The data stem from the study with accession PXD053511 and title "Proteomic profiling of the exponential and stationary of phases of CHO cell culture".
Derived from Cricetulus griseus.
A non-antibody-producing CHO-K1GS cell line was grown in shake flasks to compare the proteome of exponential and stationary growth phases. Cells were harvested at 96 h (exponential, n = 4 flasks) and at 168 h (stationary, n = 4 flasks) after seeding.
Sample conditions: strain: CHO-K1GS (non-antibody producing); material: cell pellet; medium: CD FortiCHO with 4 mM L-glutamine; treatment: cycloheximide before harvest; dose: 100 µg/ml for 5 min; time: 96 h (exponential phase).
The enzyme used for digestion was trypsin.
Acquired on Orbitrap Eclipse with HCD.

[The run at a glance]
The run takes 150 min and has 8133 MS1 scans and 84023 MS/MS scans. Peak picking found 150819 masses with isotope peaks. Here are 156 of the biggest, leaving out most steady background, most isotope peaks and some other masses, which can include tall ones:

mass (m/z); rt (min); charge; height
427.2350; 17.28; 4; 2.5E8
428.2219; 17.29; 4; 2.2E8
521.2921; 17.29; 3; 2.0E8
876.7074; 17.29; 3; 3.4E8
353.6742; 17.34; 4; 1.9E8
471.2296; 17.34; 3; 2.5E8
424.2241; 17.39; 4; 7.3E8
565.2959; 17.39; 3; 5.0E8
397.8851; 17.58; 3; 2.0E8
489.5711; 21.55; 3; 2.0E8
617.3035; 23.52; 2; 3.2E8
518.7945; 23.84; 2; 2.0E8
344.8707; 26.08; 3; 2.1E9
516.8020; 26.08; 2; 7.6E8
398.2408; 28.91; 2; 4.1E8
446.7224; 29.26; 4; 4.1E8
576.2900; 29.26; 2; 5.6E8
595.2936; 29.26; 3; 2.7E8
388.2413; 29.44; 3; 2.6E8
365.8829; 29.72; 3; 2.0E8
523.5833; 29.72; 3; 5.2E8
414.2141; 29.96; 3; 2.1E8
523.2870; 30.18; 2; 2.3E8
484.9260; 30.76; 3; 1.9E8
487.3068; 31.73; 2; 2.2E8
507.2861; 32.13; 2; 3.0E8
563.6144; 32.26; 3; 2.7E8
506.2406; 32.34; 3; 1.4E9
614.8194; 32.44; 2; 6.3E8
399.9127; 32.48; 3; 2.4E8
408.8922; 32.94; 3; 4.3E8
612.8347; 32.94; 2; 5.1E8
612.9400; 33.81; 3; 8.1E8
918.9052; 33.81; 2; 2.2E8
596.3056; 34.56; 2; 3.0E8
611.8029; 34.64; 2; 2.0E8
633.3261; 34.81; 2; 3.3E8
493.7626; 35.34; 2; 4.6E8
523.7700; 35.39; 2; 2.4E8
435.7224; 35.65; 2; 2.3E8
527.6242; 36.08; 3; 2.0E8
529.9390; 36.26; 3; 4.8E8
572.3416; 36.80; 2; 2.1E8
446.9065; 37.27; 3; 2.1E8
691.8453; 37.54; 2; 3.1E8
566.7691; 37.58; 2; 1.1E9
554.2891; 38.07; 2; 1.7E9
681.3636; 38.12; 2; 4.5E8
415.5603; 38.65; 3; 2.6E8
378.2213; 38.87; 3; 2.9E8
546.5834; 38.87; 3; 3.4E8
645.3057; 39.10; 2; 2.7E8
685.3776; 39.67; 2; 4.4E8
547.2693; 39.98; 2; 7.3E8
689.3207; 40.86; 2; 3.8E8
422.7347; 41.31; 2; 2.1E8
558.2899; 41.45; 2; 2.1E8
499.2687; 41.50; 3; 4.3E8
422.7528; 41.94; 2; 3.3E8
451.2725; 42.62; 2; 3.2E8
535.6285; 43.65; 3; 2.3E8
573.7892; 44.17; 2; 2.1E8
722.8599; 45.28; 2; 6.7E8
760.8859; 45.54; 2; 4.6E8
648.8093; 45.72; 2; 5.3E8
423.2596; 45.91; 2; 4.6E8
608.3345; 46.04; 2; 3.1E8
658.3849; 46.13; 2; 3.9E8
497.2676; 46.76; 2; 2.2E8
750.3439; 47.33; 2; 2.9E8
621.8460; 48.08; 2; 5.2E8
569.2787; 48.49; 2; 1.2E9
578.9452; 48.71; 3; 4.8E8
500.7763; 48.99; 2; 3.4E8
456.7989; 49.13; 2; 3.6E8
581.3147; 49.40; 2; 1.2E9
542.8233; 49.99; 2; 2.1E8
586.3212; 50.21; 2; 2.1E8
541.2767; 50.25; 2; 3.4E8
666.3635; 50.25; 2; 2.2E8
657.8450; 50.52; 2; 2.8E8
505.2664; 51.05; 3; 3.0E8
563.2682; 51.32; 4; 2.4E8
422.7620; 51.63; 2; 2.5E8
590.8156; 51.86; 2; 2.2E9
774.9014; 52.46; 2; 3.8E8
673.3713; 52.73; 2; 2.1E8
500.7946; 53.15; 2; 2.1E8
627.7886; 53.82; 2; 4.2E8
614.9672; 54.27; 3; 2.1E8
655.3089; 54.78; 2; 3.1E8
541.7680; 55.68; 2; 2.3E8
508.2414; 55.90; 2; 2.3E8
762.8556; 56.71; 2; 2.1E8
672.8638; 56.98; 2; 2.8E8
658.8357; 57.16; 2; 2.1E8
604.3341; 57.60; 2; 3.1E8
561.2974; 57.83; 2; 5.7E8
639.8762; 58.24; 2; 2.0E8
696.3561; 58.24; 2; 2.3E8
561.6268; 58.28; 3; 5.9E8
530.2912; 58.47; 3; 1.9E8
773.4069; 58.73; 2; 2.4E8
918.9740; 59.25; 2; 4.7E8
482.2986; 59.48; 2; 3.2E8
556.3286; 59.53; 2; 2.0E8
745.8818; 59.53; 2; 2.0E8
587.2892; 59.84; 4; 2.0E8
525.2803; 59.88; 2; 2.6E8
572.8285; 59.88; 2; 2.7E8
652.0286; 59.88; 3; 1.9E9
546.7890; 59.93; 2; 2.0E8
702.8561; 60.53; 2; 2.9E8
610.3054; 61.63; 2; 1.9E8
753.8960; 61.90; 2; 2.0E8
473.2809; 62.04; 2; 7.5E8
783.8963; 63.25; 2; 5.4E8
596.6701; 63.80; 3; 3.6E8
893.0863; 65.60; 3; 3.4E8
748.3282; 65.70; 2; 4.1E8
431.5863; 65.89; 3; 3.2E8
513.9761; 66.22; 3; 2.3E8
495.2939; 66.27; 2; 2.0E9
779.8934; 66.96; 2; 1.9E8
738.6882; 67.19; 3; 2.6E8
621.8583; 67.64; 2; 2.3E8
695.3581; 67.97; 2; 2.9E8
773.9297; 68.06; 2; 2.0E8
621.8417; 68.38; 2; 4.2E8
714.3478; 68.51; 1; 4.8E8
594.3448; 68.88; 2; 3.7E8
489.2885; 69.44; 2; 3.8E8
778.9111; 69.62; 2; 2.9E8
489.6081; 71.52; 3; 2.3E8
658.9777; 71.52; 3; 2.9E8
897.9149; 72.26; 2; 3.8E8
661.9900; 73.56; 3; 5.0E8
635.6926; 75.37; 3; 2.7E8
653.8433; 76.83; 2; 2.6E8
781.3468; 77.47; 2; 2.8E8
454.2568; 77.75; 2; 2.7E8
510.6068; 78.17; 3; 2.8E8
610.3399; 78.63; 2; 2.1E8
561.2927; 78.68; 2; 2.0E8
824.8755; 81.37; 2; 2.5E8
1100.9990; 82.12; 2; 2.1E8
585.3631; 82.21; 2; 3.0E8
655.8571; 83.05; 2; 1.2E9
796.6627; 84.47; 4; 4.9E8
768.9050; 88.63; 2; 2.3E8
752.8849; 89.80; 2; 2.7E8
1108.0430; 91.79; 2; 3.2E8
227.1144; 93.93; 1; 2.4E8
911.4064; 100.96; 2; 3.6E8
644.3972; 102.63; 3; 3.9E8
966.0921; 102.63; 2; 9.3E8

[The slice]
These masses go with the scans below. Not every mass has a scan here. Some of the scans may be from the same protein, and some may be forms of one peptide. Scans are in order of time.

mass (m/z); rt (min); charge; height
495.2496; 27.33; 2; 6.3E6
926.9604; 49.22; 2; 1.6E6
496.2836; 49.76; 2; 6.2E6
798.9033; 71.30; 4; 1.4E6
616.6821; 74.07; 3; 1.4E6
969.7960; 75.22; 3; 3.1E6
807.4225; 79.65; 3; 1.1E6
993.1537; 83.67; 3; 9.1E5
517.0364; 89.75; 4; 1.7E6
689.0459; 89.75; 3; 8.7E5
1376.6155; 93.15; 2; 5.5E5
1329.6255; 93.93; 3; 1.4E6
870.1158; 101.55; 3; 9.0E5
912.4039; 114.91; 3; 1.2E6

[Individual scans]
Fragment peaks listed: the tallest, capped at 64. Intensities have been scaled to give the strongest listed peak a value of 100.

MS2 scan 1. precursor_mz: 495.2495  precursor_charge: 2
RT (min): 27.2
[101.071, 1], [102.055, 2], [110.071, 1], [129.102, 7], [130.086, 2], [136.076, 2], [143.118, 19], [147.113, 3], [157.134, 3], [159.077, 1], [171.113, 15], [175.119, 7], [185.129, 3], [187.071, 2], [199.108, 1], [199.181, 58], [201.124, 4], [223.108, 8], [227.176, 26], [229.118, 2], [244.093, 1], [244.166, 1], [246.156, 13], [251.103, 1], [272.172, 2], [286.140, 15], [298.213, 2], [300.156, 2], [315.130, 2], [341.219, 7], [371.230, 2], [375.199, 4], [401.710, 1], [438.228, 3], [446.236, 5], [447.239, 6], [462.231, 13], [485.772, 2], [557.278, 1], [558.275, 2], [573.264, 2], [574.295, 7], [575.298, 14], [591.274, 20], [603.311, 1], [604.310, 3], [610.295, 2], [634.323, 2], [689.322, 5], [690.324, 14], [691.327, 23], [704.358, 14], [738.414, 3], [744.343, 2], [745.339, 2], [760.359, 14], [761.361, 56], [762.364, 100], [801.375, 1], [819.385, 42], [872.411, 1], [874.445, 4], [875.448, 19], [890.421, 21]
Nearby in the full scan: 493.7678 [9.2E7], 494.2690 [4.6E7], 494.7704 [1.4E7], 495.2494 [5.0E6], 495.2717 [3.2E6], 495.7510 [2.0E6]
Peak annotations: 819.385 y7; 890.421 y8; 591.274 y5; 143.118 a2; 171.113 b2; 286.140 b3; 704.358 y6; 246.156 y2; 462.231 y4; 223.108 y4-NH3^2; 175.119 y1; 375.199 y3; 300.156 ADL internal; 573.264 y5-H2O; 102.055 immonium E; 744.343 b7; 872.411 y8-H2O; 801.375 y7-H2O
Best match: VADLESEAR - 0.99
Likely also present: LLADQAEAR, 2+, precursor 493.77. Ions: 227.176 b2; 298.213 b3; 446.236 y4; 574.295 y5; 689.322 y6; 760.359 y7

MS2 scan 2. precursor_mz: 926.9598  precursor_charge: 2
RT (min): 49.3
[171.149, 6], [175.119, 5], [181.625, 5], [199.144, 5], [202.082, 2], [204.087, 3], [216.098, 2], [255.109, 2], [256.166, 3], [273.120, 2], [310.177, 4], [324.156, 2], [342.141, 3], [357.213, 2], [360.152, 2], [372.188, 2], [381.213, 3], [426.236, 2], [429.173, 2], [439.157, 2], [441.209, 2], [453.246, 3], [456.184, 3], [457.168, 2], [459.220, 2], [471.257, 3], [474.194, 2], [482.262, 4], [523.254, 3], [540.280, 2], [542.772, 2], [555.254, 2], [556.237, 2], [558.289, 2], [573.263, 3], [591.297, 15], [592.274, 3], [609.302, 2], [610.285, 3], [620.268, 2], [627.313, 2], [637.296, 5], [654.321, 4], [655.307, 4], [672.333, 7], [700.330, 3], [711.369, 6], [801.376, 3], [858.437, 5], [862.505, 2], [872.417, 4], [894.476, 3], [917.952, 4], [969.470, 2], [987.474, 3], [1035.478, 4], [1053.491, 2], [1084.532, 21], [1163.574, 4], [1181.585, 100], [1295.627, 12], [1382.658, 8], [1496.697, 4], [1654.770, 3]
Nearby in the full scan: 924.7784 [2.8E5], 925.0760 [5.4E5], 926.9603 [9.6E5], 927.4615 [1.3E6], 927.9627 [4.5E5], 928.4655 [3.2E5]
Peak annotations: 1181.585 y10; 1084.532 y9; 591.297 y10^2; 1295.627 y11; 1382.658 y12; 672.333 b7; 711.369 y6; 171.149 a2; 858.437 y7; 199.144 b2; 654.321 b7-H2O; 310.177 y2; 1163.574 y10-H2O; 1496.697 y13; 917.952 precursor-H2O^2; 482.262 y4; 655.307 b7-NH3; 1654.770 y15; 381.213 y3; 700.330 PPEFTQ internal; 256.166 b3; 471.257 b5; 987.474 y8; 453.246 b5-H2O; 360.152 GTNS internal; 324.156 PPE internal; 558.289 b6; 357.213 b4; 202.082 NS internal; 969.470 y8-H2O; 542.772 y9^2; 540.280 b6-H2O; 255.109 GTN-H2O internal; 273.120 GTN internal; 372.188 VGTN internal; 216.098 TN internal
Best match: VVGTNSNPPEFTQTAYK - 0.99

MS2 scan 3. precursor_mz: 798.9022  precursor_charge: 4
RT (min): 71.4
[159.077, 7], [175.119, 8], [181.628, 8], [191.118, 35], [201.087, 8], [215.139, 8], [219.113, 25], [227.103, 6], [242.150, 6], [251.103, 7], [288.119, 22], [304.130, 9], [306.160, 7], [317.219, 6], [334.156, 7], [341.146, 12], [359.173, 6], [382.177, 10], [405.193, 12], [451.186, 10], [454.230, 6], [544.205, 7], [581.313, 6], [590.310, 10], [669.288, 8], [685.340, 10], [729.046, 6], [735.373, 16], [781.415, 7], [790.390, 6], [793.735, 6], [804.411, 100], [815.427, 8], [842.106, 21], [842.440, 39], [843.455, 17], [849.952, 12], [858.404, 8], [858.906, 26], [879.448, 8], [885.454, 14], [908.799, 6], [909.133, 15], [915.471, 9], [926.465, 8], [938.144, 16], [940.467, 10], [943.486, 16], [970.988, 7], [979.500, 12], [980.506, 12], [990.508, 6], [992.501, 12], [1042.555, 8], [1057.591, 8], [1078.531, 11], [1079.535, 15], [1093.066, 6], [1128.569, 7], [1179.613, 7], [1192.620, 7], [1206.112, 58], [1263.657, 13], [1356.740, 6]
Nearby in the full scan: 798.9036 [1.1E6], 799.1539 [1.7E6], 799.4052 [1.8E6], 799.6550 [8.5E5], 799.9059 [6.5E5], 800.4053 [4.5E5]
Peak annotations: 804.411 y22^3; 1206.112 y22^2; 842.440 y23^3 iso1; 191.118 a2; 219.113 b2; 288.119 SAE internal; 842.106 y23^3; 943.486 y9; 909.133 y25^3 iso1; 849.952 y16^2; 341.146 PEN internal; 979.500 y18^2; 382.177 b3; 590.310 y11^2; 451.186 YSAE internal; 915.471 y17^2; 201.087 AE internal; 1042.555 y10; 815.427 y8; 669.288 b6; 926.465 y9-NH3; 970.988 y18-NH3^2; 781.415 y15^2; 1179.613 y11; 251.103 YS internal; 159.077 SA internal; 908.799 y25^3; 317.219 y3; 729.046 y20^3; 1093.066 y20^2; 227.103 PE internal; 454.230 IPEN internal; 242.150 IQ internal
Best match: AFYSAEIPENIQMHSPVVHVQANSPEGLK - 0.99

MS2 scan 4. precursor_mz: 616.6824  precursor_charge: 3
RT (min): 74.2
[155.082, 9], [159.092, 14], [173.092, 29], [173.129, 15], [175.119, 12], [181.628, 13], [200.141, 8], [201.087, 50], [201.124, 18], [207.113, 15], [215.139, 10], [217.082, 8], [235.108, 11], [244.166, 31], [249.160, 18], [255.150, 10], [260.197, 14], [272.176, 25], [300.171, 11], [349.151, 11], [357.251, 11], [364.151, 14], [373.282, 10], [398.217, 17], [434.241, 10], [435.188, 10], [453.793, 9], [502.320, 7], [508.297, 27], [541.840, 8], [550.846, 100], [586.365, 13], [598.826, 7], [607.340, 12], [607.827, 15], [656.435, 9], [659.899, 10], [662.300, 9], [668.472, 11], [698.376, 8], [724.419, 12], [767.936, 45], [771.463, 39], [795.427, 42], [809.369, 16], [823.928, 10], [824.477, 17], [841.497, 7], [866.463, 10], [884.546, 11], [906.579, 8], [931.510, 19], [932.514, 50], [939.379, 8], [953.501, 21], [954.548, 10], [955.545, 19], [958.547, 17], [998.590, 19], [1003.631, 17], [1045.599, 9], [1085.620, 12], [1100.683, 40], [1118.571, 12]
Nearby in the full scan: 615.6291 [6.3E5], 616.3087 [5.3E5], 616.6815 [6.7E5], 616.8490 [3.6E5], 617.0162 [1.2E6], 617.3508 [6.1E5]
Peak annotations: 550.846 y10^2; 201.087 b2; 767.936 y14^2; 1100.683 y10; 173.092 a2; 1003.631 y9; 824.477 y15^2; 260.197 y2; 364.151 SEF internal; 586.365 y11^2; 724.419 y13^2; 668.472 y6; 659.899 y12^2; 435.188 SEFA internal; 373.282 y3; 453.793 y8^2; 906.579 y8; 541.840 y10-H2O^2; 502.320 y9^2
Best match: AEISEFAPPHTPVVLIK - 0.99

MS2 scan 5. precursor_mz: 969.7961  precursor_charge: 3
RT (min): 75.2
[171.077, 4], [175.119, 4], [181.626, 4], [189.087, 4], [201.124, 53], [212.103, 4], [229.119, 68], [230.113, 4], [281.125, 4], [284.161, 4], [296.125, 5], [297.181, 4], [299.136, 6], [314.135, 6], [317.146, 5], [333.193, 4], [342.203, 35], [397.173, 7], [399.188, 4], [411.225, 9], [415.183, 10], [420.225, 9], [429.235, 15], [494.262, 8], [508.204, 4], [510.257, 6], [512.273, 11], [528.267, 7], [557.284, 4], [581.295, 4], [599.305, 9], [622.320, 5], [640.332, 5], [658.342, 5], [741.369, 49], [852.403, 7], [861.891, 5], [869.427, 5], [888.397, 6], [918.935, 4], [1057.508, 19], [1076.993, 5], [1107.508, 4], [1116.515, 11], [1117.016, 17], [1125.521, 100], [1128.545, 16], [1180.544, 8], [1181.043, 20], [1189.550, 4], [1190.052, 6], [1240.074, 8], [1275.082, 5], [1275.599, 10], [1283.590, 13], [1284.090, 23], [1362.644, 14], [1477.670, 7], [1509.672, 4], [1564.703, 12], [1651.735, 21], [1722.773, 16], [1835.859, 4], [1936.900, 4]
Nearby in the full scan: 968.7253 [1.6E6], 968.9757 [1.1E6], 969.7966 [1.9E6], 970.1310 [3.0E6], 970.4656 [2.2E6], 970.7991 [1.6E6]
Peak annotations: 1125.521 y21^2; 229.119 b2; 201.124 a2; 741.369 y6; 342.203 b3; 1284.090 y24^2 iso1; 1651.735 y15; 1181.043 y22-NH3^2; 1057.508 y9; 1117.016 y21-NH3^2; 1722.773 y16; 1128.545 y10; 429.235 b4; 1362.644 y12; 1283.590 y24^2; 1564.703 y14; 1116.515 y21-H2O^2; 512.273 b5-H2O; 415.183 PSET internal; 599.305 PSETLA internal; 420.225 y3; 411.225 b4-H2O; 1240.074 y23^2; 1180.544 y22-H2O^2; 852.403 y7-NH3; 1477.670 y13; 528.267 PSETL internal; 299.136 STQ-H2O internal; 314.135 PSE internal; 1190.052 y22^2 iso1; 861.891 y16^2; 1275.082 y24-NH3^2; 640.332 b6-H2O; 1076.993 y20^2; 317.146 STQ internal; 296.125 PSE-H2O internal; 658.342 b6; 869.427 y7; 557.284 y4; 230.113 TQ internal; 333.193 y2; 171.077 ST-H2O internal; 212.103 TQ-H2O internal; 1936.900 y18; 1835.859 y17; 189.087 ST internal; 1189.550 y22^2
Best match: DLLSTQPSETLASSDSFASTQPSHSWK - 0.99

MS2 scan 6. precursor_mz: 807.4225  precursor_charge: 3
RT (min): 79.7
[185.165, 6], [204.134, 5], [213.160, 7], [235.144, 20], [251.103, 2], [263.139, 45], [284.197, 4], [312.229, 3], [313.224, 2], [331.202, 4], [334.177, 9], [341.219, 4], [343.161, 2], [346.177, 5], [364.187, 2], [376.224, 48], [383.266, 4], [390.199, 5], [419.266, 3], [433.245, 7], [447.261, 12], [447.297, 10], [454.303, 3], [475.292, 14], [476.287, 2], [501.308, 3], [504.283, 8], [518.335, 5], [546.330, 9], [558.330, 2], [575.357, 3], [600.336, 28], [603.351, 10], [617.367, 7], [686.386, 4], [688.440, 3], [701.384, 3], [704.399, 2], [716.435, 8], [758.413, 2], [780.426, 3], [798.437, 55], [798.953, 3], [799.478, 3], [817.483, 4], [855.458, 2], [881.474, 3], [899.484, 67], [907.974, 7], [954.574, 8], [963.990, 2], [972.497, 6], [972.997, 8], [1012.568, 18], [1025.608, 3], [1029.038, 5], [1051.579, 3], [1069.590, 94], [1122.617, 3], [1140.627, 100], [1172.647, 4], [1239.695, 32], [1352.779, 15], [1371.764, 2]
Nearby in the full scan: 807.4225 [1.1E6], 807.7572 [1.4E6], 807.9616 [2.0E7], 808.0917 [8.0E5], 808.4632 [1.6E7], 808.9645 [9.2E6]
Peak annotations: 972.997 y18^2 iso1; 907.974 y17^2; 972.497 y18^2; 1029.038 y19^2; 346.177 b3-H2O; 686.386 y12^2; 1371.764 y12; 963.990 y18-NH3^2; 251.103 b2; 758.413 y14^2; 364.187 b3
Best match: YSIIEGNQGSPFTIDPIRGEVK - 0.90

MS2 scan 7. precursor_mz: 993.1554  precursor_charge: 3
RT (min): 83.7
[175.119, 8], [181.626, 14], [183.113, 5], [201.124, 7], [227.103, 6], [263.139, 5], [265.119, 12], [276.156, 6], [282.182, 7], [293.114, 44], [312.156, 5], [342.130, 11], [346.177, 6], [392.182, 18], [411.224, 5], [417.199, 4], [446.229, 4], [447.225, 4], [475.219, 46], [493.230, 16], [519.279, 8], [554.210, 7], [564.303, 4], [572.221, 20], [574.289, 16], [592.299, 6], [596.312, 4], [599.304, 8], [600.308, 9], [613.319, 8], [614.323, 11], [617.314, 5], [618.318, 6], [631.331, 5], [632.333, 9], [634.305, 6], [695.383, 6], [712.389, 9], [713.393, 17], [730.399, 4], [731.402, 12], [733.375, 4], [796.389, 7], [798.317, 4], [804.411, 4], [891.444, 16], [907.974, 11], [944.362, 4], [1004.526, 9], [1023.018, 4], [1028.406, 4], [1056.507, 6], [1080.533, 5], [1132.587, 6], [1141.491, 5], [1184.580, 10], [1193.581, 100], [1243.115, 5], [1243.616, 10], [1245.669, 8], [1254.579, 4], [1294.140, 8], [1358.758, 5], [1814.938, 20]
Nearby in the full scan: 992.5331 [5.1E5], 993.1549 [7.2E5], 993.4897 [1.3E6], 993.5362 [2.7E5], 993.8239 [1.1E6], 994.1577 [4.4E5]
Peak annotations: 1193.581 y21^2; 475.219 b4-H2O; 293.114 b2; 1814.938 y16; 572.221 PEDTE internal; 392.182 b3; 891.444 y8; 574.289 b5-H2O; 493.230 b4; 265.119 a2; 342.130 PED internal; 907.974 y16^2; 1184.580 y21-H2O^2; 1243.616 y22^2 iso1; 1004.526 y9; 1245.669 y11; 519.279 y4; 1294.140 b23^2; 201.124 VT internal; 634.305 y5; 1132.587 y10; 227.103 PE internal; 592.299 b5; 276.156 y2; 1243.115 y22^2; 183.113 VT-H2O internal; 1080.533 y19^2; 1358.758 y12; 804.411 y7; 564.303 a5; 1023.018 y18^2; 446.229 y8^2; 733.375 y6
Best match: YEVTVPEDTEPETEILQISAVDKDEK - 0.99

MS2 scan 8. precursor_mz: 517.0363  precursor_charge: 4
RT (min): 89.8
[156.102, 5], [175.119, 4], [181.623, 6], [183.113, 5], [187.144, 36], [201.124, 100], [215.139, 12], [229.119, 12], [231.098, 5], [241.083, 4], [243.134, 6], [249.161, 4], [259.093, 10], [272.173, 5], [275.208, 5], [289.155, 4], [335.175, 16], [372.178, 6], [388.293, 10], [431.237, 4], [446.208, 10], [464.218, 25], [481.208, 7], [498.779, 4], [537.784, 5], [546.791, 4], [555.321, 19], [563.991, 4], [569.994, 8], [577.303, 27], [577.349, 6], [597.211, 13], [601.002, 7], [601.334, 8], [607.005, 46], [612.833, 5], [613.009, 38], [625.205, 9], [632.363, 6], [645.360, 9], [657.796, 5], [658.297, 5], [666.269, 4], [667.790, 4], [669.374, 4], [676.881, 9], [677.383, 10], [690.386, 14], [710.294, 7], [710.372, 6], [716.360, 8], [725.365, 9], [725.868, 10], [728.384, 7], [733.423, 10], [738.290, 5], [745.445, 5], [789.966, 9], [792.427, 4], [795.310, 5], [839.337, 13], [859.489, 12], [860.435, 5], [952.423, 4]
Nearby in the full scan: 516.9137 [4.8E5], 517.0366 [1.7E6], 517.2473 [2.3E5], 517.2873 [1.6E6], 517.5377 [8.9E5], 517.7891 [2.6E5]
Peak annotations: 201.124 a2; 613.009 y15^3; 555.321 y9^2; 859.489 y7; 229.119 b2; 733.423 y12^2; 677.383 y11^2 iso1; 388.293 y3; 676.881 y11^2; 789.966 y13^2; 569.994 y14^3; 372.178 IEE internal; 632.363 y5; 275.208 y2; 745.445 y6; 612.833 y10^2; 498.779 y8^2
Best match: DIEEIIKDIHNLEDIKK - 0.99

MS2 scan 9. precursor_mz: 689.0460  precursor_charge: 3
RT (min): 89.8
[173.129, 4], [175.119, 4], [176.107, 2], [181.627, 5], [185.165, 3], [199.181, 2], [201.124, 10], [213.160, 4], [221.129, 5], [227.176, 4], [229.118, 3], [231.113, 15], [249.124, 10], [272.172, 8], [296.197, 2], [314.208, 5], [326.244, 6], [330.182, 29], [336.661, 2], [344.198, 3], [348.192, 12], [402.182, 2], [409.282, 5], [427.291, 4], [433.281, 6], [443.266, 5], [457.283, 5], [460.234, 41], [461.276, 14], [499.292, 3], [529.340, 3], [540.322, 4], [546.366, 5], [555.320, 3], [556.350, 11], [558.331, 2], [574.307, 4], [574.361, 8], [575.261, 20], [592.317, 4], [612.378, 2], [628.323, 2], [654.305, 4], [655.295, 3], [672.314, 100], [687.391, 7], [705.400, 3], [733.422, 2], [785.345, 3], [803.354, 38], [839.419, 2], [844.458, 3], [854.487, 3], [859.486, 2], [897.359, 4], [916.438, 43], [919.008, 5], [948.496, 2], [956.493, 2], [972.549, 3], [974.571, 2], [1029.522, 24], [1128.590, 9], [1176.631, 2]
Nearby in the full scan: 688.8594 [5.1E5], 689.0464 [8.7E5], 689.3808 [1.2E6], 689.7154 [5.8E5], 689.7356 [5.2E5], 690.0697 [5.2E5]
Same neutral mass as scan 8, at another charge and at about the same time. The peaks in common include that scan's b2, y7, y9^2 and y12^2.
Peak annotations: 201.124 a2; 919.008 y15^2; 555.320 y9^2; 854.487 y14^2; 229.118 b2; 839.419 b14^2; 956.493 b8; 859.486 y7; 733.422 y12^2
Best match: DIEEIIKDIHNLEDIKK - 0.90

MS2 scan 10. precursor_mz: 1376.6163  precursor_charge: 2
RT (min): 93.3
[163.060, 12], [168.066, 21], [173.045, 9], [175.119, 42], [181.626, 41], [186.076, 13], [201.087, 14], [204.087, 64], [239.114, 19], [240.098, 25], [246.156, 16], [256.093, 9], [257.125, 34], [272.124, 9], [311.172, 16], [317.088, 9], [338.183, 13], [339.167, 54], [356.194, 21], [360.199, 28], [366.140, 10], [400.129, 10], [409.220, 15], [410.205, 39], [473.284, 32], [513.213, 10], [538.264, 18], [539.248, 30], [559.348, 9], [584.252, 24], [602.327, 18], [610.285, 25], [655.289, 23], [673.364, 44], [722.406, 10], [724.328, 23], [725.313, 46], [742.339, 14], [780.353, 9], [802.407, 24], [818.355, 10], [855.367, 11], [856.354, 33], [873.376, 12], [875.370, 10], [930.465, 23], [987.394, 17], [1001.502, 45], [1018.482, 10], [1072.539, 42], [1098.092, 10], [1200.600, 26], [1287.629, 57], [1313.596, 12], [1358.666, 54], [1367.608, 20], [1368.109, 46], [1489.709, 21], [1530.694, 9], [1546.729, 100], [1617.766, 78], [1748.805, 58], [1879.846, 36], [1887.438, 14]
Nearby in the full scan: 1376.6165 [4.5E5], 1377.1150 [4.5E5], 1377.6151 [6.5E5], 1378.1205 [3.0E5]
Peak annotations: 1546.729 y15; 1617.766 y16; 1748.805 y17; 1287.629 y12; 339.167 b3-NH3; 1358.666 y13; 1368.109 precursor-NH3^2; 725.313 b7-NH3; 1001.502 y9; 673.364 y6; 1072.539 y10; 175.119 y1; 410.205 b4-NH3; 1879.846 y18; 257.125 b2; 856.354 b8-NH3; 473.284 y4; 539.248 b5-NH3; 360.199 y3; 1200.600 y11; 240.098 b2-NH3; 610.285 b6-NH3; 802.407 y7; 930.465 y8; 724.328 b7-H2O; 1489.709 y14; 356.194 b3; 1367.608 precursor-H2O^2; 239.114 b2-H2O; 602.327 y5; 538.264 b5-H2O; 987.394 b9-NH3; 246.156 y2; 409.220 b4-H2O; 742.339 b7; 201.087 AE internal; 338.183 b3-H2O; 873.376 b8; 855.367 b8-H2O; 272.124 AEA internal
Best match: QQVAEADMMMAGMASQAAQEAELNAR - 0.99

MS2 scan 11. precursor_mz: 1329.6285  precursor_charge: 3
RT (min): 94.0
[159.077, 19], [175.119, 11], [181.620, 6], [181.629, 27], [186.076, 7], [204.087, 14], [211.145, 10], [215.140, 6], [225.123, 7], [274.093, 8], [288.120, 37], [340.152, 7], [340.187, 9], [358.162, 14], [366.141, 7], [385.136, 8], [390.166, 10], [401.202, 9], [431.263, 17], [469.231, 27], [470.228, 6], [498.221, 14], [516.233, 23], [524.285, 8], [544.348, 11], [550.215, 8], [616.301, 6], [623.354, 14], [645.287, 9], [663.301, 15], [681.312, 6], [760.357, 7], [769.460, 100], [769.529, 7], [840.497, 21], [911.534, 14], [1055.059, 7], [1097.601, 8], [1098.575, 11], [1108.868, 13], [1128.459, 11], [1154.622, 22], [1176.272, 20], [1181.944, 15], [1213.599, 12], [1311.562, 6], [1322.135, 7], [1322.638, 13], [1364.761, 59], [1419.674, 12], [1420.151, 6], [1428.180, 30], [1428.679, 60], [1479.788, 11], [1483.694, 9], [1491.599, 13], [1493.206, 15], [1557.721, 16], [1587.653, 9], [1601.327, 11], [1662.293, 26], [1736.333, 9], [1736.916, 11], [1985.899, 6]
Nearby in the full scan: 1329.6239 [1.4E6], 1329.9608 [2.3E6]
Peak annotations: 769.460 y8; 1428.679 y30^2 iso1; 1364.761 y15; 288.120 b3; 1428.180 y30^2; 469.231 PLEE internal; 1662.293 y34^2; 516.233 b5; 1154.622 y13; 840.497 y9; 159.077 b2; 431.263 y4; 663.301 b6; 358.162 ELD internal; 498.221 b5-H2O; 911.534 y10; 1322.638 y28^2 iso1; 1419.674 y30-NH3^2; 1479.788 y16; 1736.916 y18; 544.348 y5; 1098.575 y23^2; 211.145 PL internal; 645.287 b6-H2O; 401.202 b4; 1483.694 y31-H2O^2; 340.187 PLE internal; 1097.601 y12; 524.285 PGALGQ internal; 340.152 ELD-H2O internal; 1322.135 y28^2; 760.357 b7; 1055.059 y22^2; 470.228 EKDP internal; 681.312 PLEEPD internal; 1311.562 b25^2
Best match: SAELDFPLEEPDSMGGDSGSLDEKDPLGGEAAPGALGQVK picked at isotope +1 - 0.99

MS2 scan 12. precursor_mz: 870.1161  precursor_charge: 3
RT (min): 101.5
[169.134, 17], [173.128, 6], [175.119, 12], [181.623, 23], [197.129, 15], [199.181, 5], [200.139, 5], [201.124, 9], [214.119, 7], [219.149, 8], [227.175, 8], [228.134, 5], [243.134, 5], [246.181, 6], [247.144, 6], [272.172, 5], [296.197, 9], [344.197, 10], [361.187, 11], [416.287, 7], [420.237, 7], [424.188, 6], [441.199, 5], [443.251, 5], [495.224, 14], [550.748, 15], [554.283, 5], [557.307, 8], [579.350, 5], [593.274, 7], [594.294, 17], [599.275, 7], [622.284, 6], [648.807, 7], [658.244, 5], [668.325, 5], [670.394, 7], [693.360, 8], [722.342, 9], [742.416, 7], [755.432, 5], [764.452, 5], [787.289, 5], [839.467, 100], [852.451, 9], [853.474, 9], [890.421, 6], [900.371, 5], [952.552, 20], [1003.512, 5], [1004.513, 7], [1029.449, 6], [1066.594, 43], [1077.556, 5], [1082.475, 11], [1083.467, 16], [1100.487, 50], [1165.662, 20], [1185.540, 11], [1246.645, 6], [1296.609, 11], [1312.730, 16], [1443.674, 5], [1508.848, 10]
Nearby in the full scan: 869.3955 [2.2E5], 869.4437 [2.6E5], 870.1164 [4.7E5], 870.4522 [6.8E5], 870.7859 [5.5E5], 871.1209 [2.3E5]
Peak annotations: 839.467 y7; 1100.487 b10; 1066.594 y9; 1165.662 y10; 952.552 y8; 169.134 PV-CO internal; 594.294 PYYAV internal; 1083.467 b10-NH3; 1312.730 y11; 197.129 PV internal; 495.224 PYYA internal; 361.187 FVN internal; 1082.475 b10-H2O; 1296.609 b12; 344.197 PVF internal; 1508.848 y13; 201.124 b2; 296.197 b3-H2O; 219.149 VF-CO internal; 693.360 PYYAVV internal; 557.307 PVFVN internal; 420.237 y7^2; 670.394 PVFVNL internal; 416.287 y4; 742.416 y6; 214.119 VN internal; 246.181 y2; 247.144 VF internal; 1029.449 b9; 424.188 PYY internal; 173.128 y3^2; 579.350 y5; 200.139 NL-CO internal; 443.251 b4; 1443.674 b13; 668.325 b6-H2O; 228.134 NL internal; 243.134 IE internal
Best match: VTIEDQNDNAPVFVNLPYYAVVK - 0.99

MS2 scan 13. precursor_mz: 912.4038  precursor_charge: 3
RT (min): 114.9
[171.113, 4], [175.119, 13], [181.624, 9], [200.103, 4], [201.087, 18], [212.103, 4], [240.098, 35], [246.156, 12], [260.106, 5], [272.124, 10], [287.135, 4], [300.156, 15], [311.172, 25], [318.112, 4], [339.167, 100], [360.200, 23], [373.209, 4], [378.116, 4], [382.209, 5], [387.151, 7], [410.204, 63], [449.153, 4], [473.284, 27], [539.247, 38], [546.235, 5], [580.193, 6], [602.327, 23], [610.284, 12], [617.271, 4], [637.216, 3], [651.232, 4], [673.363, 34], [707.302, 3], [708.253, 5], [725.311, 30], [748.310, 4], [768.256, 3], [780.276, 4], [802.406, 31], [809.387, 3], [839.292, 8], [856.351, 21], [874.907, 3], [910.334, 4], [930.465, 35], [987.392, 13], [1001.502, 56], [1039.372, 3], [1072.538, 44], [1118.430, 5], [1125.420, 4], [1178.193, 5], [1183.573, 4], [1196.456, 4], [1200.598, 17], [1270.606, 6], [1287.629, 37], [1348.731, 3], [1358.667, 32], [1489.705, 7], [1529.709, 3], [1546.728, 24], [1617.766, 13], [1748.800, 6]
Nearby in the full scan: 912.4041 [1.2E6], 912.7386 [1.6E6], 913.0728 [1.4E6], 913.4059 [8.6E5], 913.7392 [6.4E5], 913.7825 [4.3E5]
Relative to scan 10, this peptide measures about 17.03 Da lighter. Shared peaks include that scan's y10, y11, y12, y13, y14, y15, y16 and y17. Shifted by that mass: scan 10's b2 to 240.098, b3 to 339.167, b7 to 725.311, b8 to 856.351.
Peak annotations: 339.167 b3; 410.204 b4; 1001.502 y9; 1072.538 y10; 539.247 b5; 1287.629 y12; 930.465 y8; 240.098 b2; 673.363 y6; 1358.667 y13; 802.406 y7; 725.311 b7; 473.284 y4; 311.172 a3; 1546.728 y15; 360.200 y3; 602.327 y5; 856.351 b8; 201.087 AE internal; 1200.598 y11; 300.156 VAE internal; 175.119 y1; 987.392 b9; 1617.766 y16; 246.156 y2; 610.284 b6; 272.124 AEA internal; 1489.705 y14; 387.151 AEAD internal; 1270.606 y12-NH3; 1748.800 y17; 260.106 MAG internal; 382.209 a4; 1118.430 b10; 378.116 DMM internal; 1183.573 y11-NH3; 287.135 ASQ internal; 171.113 VA internal; 449.153 ADMM internal; 318.112 ADM internal; 200.103 QA internal; 212.103 a2; 809.387 y16^2; 874.907 y17^2; 1529.709 y15-NH3; 707.302 b7-H2O
Best match: [-17.0265]-QQVAEADMMMAGMASQAAQEAELNAR - 0.99

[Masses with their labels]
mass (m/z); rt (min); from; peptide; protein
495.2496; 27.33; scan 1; VADLESEAR; Lamc1
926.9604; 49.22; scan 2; VVGTNSNPPEFTQTAYK; Fat1
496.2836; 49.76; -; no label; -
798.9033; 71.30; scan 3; AFYSAEIPENIQMHSPVVHVQANSPEGLK; Fat1
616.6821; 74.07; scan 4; AEISEFAPPHTPVVLIK; Fat1
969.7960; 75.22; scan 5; DLLSTQPSETLASSDSFASTQPSHSWK; Smndc1
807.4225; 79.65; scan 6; YSIIEGNQGSPFTIDPIRGEVK; Fat1
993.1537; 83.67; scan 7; YEVTVPEDTEPETEILQISAVDKDEK; Fat1
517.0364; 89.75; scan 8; DIEEIIKDIHNLEDIKK; Lamc1
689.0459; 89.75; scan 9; DIEEIIKDIHNLEDIKK; Lamc1
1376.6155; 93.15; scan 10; QQVAEADMMMAGMASQAAQEAELNAR; Lamc1
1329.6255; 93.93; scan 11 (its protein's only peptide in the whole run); SAELDFPLEEPDSMGGDSGSLDEKDPLGGEAAPGALGQVK picked at isotope +1; Dgcr8 (rests on one peptide)
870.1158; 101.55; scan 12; VTIEDQNDNAPVFVNLPYYAVVK; Fat1
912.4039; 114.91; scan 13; [-17.0265]-QQVAEADMMMAGMASQAAQEAELNAR; Lamc1

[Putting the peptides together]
- Scans 1, 8, 9, 10 and 13: 3 peptides of Laminin subunit gamma-1 (Lamc1, A0A8C2LYC0). These scans cover residues 1477-1502, 1556-1564 and 1576-1592 of its 1607 residues.
- Scans 2, 3, 4, 6, 7 and 12: 6 peptides of FAT atypical cadherin 1 (Fat1, A0A8C2MWG9). These scans cover residues 375-391, 454-470, 1462-1487, 2070-2092, 2186-2214 and 3373-3394 of its 4601 residues.